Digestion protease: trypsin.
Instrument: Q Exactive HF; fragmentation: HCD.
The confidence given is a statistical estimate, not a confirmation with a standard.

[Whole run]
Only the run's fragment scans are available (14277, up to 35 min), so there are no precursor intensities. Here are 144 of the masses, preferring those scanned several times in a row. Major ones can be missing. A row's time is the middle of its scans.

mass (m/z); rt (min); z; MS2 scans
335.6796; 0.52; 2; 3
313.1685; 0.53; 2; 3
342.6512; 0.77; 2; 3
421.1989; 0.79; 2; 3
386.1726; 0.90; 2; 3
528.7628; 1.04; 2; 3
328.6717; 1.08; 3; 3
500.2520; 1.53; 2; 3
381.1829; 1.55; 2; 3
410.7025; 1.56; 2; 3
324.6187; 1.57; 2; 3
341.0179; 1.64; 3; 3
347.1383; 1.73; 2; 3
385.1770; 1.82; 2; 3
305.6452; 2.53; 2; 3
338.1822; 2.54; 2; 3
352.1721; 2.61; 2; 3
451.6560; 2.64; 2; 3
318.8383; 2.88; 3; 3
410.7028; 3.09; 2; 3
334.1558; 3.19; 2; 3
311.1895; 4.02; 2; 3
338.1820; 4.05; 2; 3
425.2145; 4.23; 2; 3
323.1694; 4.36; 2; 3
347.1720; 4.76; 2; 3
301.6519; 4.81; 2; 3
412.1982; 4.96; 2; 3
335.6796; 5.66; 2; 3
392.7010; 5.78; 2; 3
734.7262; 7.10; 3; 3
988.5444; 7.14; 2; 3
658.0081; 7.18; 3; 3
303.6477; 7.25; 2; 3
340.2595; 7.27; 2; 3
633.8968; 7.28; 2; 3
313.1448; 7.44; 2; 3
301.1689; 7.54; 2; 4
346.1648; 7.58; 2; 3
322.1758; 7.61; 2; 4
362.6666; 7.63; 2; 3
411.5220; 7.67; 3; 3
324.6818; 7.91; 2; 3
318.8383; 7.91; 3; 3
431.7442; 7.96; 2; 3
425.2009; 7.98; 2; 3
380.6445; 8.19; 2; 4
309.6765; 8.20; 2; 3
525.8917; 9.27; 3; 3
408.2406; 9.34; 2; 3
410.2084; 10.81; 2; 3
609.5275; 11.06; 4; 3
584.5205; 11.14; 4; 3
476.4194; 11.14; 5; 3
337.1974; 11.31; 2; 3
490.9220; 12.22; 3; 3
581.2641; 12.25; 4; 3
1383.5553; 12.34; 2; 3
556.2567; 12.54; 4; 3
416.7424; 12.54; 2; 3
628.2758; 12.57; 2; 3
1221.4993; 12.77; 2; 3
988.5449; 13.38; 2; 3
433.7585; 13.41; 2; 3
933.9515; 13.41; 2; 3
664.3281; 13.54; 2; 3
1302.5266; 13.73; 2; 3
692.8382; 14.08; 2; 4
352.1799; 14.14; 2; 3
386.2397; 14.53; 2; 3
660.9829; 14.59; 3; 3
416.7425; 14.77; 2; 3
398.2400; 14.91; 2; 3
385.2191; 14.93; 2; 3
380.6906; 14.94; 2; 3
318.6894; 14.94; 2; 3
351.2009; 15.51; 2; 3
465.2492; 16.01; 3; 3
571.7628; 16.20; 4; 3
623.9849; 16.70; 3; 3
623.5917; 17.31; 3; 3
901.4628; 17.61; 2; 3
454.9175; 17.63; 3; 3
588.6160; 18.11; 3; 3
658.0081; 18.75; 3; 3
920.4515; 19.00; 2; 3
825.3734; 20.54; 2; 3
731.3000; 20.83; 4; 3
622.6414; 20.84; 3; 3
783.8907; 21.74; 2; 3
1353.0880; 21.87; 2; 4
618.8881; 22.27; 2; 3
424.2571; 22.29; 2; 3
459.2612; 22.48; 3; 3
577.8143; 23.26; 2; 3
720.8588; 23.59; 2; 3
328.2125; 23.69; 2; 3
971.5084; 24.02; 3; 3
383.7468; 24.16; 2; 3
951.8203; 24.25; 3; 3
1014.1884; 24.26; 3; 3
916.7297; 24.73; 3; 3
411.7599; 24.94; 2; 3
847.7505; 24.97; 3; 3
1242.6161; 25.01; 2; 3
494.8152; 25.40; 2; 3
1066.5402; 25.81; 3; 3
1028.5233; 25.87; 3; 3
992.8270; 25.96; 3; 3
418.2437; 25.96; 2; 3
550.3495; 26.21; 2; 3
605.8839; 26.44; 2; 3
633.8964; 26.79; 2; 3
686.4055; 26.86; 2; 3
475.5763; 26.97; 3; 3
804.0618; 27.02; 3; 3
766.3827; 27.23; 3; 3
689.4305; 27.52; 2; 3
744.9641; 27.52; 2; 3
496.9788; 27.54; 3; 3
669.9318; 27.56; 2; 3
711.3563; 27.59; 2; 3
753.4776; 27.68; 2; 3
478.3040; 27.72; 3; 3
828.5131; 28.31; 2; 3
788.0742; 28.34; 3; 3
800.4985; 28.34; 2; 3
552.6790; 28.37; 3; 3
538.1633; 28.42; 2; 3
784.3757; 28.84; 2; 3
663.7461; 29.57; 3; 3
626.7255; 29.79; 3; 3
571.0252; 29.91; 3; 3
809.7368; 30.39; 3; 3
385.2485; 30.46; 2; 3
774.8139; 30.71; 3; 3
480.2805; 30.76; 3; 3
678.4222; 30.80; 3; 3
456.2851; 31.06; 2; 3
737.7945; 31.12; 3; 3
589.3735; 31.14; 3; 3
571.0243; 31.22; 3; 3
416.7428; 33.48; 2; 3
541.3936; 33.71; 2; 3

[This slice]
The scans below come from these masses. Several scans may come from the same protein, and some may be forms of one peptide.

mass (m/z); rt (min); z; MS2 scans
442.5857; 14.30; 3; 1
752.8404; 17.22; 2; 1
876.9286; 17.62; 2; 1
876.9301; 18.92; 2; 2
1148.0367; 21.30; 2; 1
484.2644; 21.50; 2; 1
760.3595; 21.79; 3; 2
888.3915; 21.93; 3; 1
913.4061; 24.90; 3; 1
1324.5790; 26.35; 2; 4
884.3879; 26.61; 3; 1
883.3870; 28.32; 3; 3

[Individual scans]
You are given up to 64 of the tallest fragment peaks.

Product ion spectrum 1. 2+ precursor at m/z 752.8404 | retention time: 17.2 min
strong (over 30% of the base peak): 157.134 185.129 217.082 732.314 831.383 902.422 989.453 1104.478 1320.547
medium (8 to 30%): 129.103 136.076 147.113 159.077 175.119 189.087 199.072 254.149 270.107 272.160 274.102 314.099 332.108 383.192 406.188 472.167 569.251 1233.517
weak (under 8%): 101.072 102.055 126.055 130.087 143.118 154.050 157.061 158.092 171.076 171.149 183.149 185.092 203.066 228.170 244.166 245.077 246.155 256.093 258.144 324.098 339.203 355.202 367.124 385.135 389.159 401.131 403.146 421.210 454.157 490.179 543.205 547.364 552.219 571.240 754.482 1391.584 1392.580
Interpretation: LASEDSAVYYC[Carbamidomethyl]AR - 99%
Peak assignments: y1 175.119 | y2 246.155 | y3 406.188 | y4 569.251 | y5 732.314 | y6 831.383 | y7 902.422 | y8 989.453 | y9 1104.478 | y10 1233.517 | y11 1320.547 | y12 1391.584 | b2 185.129 | b3 272.160 | y1-NH3 158.092 | y3-NH3 389.159 | y4-NH3 552.219 | b3-H2O 254.149 | b4-H2O 383.192 | a2 157.134 | a3 244.166 | AS internal 159.077 | SE-CO internal 189.087 | SE-H2O internal 199.072 | DS internal 203.066 | SE internal 217.082 | ED internal 245.077 | DSA-H2O internal 256.093 | SAV internal 258.144 | DSA internal 274.102 | SED-H2O internal 314.099 | SED internal 332.108 | ASED internal 403.146 | SAVY internal 421.210 | immonium E 102.055 | immonium Y 136.076 | y12 M+1 1392.580

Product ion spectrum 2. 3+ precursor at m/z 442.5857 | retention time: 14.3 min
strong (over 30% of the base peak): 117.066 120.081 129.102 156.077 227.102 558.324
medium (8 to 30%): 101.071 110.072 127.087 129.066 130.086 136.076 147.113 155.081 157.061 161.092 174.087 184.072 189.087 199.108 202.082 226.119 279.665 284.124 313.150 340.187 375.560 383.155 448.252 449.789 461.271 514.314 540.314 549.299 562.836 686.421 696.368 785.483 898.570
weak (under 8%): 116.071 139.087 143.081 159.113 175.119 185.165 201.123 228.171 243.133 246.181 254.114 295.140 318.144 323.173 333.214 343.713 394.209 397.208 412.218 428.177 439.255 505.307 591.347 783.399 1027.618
Interpretation: [Carbamidomethyl]-SGPELVKPGASVK - 85% / something else - 15%
Peak assignments: y1 147.113 | y2 246.181 | y3 333.214 | y5 461.271 | y6 558.324 | y6^2+ 279.665 | y7 686.421 | y7^2+ 343.713 | y8 785.483 | y9 898.570 | y9^2+ 449.789 | y10 1027.618 | y10^2+ 514.314 | y11^2+ 562.836 | y11^3+ 375.560 | y12^2+ 591.347 | b2 202.082 | b4 428.177 | y1-H2O 129.102 | y1-NH3 130.086 | y2-H2O 228.171 | y6-H2O 540.314 | y10-H2O^2+ 505.307 | b2-H2O 184.072 | a1 117.066 | a2 174.087 | PGA internal 226.119 | GPE internal 284.124 | PGAS internal 313.150 | PEL internal 340.187 | GPEL internal 397.208 | PGASV internal 412.218 | PELV internal 439.255

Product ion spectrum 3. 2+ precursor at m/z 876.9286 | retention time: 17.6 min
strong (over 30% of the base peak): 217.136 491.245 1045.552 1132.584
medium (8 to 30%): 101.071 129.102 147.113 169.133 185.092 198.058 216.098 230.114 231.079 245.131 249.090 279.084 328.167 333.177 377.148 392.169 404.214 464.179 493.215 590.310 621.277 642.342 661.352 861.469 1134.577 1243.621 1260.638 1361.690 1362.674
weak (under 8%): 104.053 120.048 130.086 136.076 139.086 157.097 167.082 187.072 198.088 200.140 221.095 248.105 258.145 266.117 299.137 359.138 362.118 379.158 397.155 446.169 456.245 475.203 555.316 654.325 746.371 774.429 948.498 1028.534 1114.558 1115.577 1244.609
Interpretation: IMM[Oxidation]TQSPSSLAVSAGEK - 98%
Peak assignments: y1 147.113 | y3 333.177 | y4 404.214 | y5 491.245 | y6 590.310 | y7 661.352 | y8 774.429 | y9 861.469 | y10 948.498 | y11 1045.552 | y12 1132.584 | y13 1260.638 | y14 1361.690 | b2 245.131 | b3 392.169 | b4 493.215 | b5 621.277 | y1-H2O 129.102 | y1-NH3 130.086 | y2-H2O 258.145 | y11-NH3 1028.534 | y13-NH3 1243.621 | b3-CH4SO 328.167 | b4-H2O 475.203 | b12-H2O 1244.609 | a2 217.136 | SP-CO internal 157.097 | SP-H2O internal 167.082 | SP internal 185.092 | GE internal 187.072 | QS-H2O internal 198.088 | QS internal 216.098 | M[Oxidation]T-CO internal 221.095 | TQ internal 230.114 | M[Oxidation]T-H2O internal 231.079 | M[Oxidation]T internal 249.090 | MM[Oxidation] internal 279.084 | M[Oxidation]TQ-H2O internal 359.138 | M[Oxidation]TQ internal 377.148 | PSSLA internal 456.245 | M[Oxidation]TQS internal 464.179 | PSSLAV internal 555.316 | immonium Q 101.071 | immonium M 104.053

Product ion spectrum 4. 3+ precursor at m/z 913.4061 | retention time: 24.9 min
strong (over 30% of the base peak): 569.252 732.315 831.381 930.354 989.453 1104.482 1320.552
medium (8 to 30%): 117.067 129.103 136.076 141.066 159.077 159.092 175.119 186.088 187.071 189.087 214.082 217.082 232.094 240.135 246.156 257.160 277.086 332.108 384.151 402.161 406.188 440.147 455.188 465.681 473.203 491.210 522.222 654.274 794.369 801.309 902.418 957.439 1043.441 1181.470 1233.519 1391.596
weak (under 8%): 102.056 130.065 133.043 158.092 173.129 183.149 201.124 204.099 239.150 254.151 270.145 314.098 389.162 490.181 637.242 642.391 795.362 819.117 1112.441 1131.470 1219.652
Interpretation: SSSTAHM[Oxidation]ELRSLTSEDSAVYYC[Carbamidomethyl]AR isolated at M+1 - 85% / something else - 15%
Peak assignments: y1 175.119 | y2 246.156 | y3 406.188 | y4 569.252 | y5 732.315 | y6 831.381 | y7 902.418 | y8 989.453 | y9 1104.482 | y10 1233.519 | y11 1320.552 | y1-NH3 158.092 | y3-NH3 389.162 | SA-H2O internal 141.066 | SA internal 159.077 | SL-CO internal 173.129 | ST internal 189.087 | SL internal 201.124 | SE internal 217.082 | M[Oxidation]E internal 277.086 | SED-H2O internal 314.098 | SED internal 332.108 | immonium E 102.056 | immonium C(cam) 133.043 | immonium Y 136.076

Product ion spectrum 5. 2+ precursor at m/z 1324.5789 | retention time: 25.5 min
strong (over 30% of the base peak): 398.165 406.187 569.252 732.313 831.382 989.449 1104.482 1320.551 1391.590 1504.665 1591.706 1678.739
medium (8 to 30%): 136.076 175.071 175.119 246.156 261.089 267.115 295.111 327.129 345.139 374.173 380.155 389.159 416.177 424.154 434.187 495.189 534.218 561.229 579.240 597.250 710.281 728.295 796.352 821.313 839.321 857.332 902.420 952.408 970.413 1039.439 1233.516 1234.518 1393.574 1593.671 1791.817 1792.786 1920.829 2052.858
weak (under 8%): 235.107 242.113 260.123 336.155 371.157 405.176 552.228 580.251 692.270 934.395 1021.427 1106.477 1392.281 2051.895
Compared with scan 1, the neutral mass is about 1143.48 Da heavier. The peaks in common include scan 1's y5, y6, y7, y8, y9, y10, y11 and y12.
Interpretation: SSSTAYMQ[Deamidated]LSSLASEDSAVYYC[Carbamidomethyl]AR - 99%
Peak assignments: y1 175.119 | y2 246.156 | y3 406.187 | y4 569.252 | y5 732.313 | y6 831.382 | y7 902.420 | y8 989.449 | y9 1104.482 | y10 1233.516 | y11 1320.551 | y12 1391.590 | y13 1504.665 | y14 1591.706 | y14^2+ 796.352 | y15 1678.739 | y16 1791.817 | y18 2051.895 | b2 175.071 | b5 434.187 | b6 597.250 | b7 728.295 | b8 857.332 | b9 970.413 | y3-NH3 389.159 | y4-NH3 552.228 | b4-H2O 345.139 | b5-H2O 416.177 | b6-H2O 579.240 | b7-H2O 710.281 | b8-H2O 839.321 | b9-H2O 952.408 | b10-H2O 1039.439 | AY internal 235.107 | STA-H2O internal 242.113 | STA internal 260.123 | MQ[Deamidated] internal 261.089 | YM-CO internal 267.115 | YM internal 295.111 | TAY internal 336.155 | MQ[Deamidated]L internal 374.173 | YMQ[Deamidated] internal 424.154 | AYMQ[Deamidated] internal 495.189 | immonium Y 136.076 | y10 M+1 1234.518

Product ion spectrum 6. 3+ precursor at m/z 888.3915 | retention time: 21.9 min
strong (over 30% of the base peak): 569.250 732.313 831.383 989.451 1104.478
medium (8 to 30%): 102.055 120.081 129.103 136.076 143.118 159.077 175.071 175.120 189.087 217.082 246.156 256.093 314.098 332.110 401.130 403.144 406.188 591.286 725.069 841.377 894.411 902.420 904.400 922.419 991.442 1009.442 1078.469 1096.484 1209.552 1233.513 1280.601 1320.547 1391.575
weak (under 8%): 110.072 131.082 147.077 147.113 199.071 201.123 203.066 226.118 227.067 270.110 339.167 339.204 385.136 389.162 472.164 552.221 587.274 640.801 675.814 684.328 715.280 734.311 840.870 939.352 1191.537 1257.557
Relative to scan 5, the neutral mass is about 15.01 Da heavier. The peaks in common include that scan's y4, y5, y6, y7, y8, y9, y10 and y11.
Interpretation: SSSTAYM[Oxidation]QLSSLASEDSAVYYC[Carbamidomethyl]AR - 99%
Peak assignments: y1 175.120 | y2 246.156 | y3 406.188 | y4 569.250 | y5 732.313 | y6 831.383 | y7 902.420 | y8 989.451 | y9 1104.478 | y10 1233.513 | y11 1320.547 | b2 175.071 | y3-NH3 389.162 | y4-NH3 552.221 | y5-NH3 715.280 | a2 147.077 | AS-CO internal 131.082 | AS internal 159.077 | ST internal 189.087 | SE-H2O internal 199.071 | LS internal 201.123 | DS internal 203.066 | SE internal 217.082 | SED-H2O internal 314.098 | SED internal 332.110 | ASED internal 403.144 | immonium E 102.055 | immonium Y 136.076

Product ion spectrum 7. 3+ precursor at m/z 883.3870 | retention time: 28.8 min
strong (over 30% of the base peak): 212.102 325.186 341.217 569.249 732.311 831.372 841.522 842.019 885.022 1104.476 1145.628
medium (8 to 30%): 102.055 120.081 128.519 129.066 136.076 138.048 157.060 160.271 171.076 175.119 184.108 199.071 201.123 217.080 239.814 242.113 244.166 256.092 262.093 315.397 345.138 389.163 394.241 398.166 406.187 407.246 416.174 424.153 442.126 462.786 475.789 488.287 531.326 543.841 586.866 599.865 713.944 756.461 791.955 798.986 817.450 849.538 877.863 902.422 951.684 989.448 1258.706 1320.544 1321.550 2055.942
The same neutral mass as scan 5, in a different charge state, but 3 min later. The peaks in common include that scan's y3, y4, y5, y6, y7, y8, y9 and y11.
Interpretation: SSSTAYMQ[Deamidated]LSSLASEDSAVYYC[Carbamidomethyl]AR - 85% / something else - 15%
Peak assignments: y1 175.119 | y3 406.187 | y4 569.249 | y5 732.311 | y6 831.372 | y7 902.422 | y8 989.448 | y9 1104.476 | y11 1320.544 | y3-NH3 389.163 | b2-H2O 157.060 | b4-H2O 345.138 | b5-H2O 416.174 | YMQ[Deamidated] internal 424.153 | immonium E 102.055 | immonium Y 136.076 | y11 M+1 1321.550

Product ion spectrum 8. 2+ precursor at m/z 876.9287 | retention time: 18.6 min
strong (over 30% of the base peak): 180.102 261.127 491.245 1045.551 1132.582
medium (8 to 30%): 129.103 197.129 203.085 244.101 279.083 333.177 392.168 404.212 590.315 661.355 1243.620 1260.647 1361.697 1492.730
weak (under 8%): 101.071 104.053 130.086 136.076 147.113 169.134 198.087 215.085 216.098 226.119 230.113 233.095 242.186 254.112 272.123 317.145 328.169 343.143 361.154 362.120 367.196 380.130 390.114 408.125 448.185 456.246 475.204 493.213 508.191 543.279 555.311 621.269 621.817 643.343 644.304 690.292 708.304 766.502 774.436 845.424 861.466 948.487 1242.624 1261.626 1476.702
Same precursor as scan 3. A modification may sit on another residue here, which would move the fragments between the two sites. Recurring here: that scan's y6, y7, y8, y9, y11, y12, y13 and y14.
Interpretation: IM[Oxidation]MTQSPSSLAVSAGEK - 99%
Peak assignments: y1 147.113 | y3 333.177 | y4 404.212 | y5 491.245 | y6 590.315 | y7 661.355 | y8 774.436 | y9 861.466 | y11 1045.551 | y12 1132.582 | y13 1260.647 | y14 1361.697 | y15 1492.730 | b2 261.127 | b3 392.168 | b4 493.213 | b5 621.269 | b6 708.304 | y1-H2O 129.103 | y1-NH3 130.086 | y7-H2O 643.343 | y13-H2O 1242.624 | y13-NH3 1243.620 | y13-H2O^2+ 621.817 | b2-CH4SO 197.129 | b3-CH4SO 328.169 | b4-H2O 475.204 | b6-CH4SO 644.304 | b6-H2O 690.292 | QS-H2O internal 198.087 | MT-H2O internal 215.085 | QS internal 216.098 | TQ internal 230.113 | MT internal 233.095 | SPS-H2O internal 254.112 | SPS internal 272.123 | M[Oxidation]M internal 279.083 | TQS internal 317.145 | MTQ-H2O internal 343.143 | MTQ internal 361.154 | M[Oxidation]MT-H2O internal 362.120 | M[Oxidation]MT internal 380.130 | MTQS internal 448.185 | PSSLA internal 456.246 | M[Oxidation]MTQ internal 508.191 | PSSLAV internal 555.311 | immonium Q 101.071 | immonium M 104.053

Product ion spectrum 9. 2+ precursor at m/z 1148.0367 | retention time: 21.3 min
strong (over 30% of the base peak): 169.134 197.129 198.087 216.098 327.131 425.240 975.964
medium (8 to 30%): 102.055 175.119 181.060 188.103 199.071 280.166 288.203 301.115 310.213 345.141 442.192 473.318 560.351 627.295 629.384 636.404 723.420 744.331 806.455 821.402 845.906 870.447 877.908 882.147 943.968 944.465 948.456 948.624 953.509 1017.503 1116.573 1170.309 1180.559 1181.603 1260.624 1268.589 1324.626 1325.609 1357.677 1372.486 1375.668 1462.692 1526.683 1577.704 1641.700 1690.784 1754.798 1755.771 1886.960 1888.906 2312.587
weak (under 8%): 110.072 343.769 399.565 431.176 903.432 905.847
Interpretation: NTEPVLDSDGSYFM[Oxidation]YSK[Carbamidomethyl]LR - 90%
Peak assignments: y1 175.119 | y2 288.203 | y3 473.318 | y4 560.351 | y5 723.420 | y6 870.447 | y7 1017.503 | y8 1180.559 | y10 1324.626 | y12 1526.683 | y13 1641.700 | y14 1754.798 | y14^2+ 877.908 | y16^2+ 975.964 | b2 216.098 | b3 345.141 | b4 442.192 | y6-CH4SO 806.455 | y8-CH4SO 1116.573 | y11-CH4SO 1375.668 | y12-CH4SO 1462.692 | y14-CH4SO^2+ 845.906 | y16-CH4SO^2+ 943.968 | b2-H2O 198.087 | b2-NH3 199.071 | b3-H2O 327.131 | a2 188.103 | PV-CO internal 169.134 | PV internal 197.129 | PVL internal 310.213 | PVLD internal 425.240 | LDSD internal 431.176 | PVLDSD internal 627.295 | immonium E 102.055 | y16-CH4SO^2+ M+1 944.465

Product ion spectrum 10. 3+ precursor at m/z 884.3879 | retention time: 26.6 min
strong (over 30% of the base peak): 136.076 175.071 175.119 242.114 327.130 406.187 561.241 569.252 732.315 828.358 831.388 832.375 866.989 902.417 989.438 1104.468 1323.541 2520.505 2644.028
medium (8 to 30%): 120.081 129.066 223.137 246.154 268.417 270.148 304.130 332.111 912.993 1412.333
Interpretation: SSSTAYM[Oxidation]GLSNLTSEDSAVYYC[Carbamidomethyl]AR isolated at M+2 - 90%
Peak assignments: y1 175.119 | y2 246.154 | y3 406.187 | y4 569.252 | y5 732.315 | y6 831.388 | y7 902.417 | y8 989.438 | y9 1104.468 | b2 175.071 | SED internal 332.111 | immonium Y 136.076

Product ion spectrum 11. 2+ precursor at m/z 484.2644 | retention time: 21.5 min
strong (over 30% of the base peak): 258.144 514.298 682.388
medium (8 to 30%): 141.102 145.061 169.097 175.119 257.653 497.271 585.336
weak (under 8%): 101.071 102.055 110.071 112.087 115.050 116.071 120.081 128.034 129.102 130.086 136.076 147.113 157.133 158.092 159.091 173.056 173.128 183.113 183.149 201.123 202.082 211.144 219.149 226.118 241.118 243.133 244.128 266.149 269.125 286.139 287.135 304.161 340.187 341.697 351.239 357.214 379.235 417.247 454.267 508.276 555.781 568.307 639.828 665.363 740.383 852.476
Interpretation: [Carbamidomethyl]-DLPAPIER - 85% / something else - 15%
Peak assignments: y1 175.119 | y2 304.161 | y3 417.247 | y4 514.298 | y4^2+ 257.653 | y5 585.336 | y6 682.388 | y6^2+ 341.697 | b1 173.056 | b2 286.139 | y1-NH3 158.092 | y2-NH3 287.135 | y4-NH3 497.271 | y5-NH3 568.307 | y6-NH3 665.363 | a1 145.061 | a2 258.144 | PA-CO internal 141.102 | PA internal 169.097 | LP-CO internal 183.149 | LP internal 211.144 | IE internal 243.133 | PAP internal 266.149 | PIE internal 340.187 | LPAP internal 379.235 | PAPIE internal 508.276 | immonium E 102.055 | immonium R-NH3 112.087

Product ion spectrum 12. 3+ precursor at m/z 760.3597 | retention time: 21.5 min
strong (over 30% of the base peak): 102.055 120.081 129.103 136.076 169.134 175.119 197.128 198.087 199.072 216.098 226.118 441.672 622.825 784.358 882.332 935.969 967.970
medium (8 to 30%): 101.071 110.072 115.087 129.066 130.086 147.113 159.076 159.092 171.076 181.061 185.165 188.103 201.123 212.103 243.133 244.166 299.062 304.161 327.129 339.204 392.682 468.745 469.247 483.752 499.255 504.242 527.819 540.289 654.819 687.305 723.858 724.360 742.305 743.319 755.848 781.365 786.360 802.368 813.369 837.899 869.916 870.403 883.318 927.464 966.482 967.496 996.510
Interpretation: NTEPVLDSDGSYFM[Carbamidomethyl]YSKLR - 30% / NTEPVLDSDGSYFMYSK[Carbamidomethyl]LR - 5% / something else - 65%
Too few site-determining ions to place the modification firmly.
Peak assignments, taking the likeliest candidate: y1 175.119 | y10^2+ 654.819 | y12^2+ 755.848 | y13^2+ 813.369 | y14^2+ 869.916 | y16^2+ 967.970 | b2 216.098 | b2-H2O 198.087 | b2-NH3 199.072 | b3-H2O 327.129 | a2 188.103 | immonium E 102.055 | immonium F 120.081 | immonium Y 136.076

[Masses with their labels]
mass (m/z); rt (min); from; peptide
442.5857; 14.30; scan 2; [Carbamidomethyl]-SGPELVKPGASVK
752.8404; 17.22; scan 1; LASEDSAVYYC[Carbamidomethyl]AR
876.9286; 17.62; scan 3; IMM[Oxidation]TQSPSSLAVSAGEK
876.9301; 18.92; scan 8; IM[Oxidation]MTQSPSSLAVSAGEK
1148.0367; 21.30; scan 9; NTEPVLDSDGSYFM[Oxidation]YSK[Carbamidomethyl]LR
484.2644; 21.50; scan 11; [Carbamidomethyl]-DLPAPIER
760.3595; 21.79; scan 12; NTEPVLDSDGSYFM[Carbamidomethyl]YSKLR (only a guess)
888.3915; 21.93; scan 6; SSSTAYM[Oxidation]QLSSLASEDSAVYYC[Carbamidomethyl]AR
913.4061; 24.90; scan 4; SSSTAHM[Oxidation]ELRSLTSEDSAVYYC[Carbamidomethyl]AR isolated at M+1
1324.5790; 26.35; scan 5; SSSTAYMQ[Deamidated]LSSLASEDSAVYYC[Carbamidomethyl]AR
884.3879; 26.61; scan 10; SSSTAYM[Oxidation]GLSNLTSEDSAVYYC[Carbamidomethyl]AR isolated at M+2
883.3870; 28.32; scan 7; SSSTAYMQ[Deamidated]LSSLASEDSAVYYC[Carbamidomethyl]AR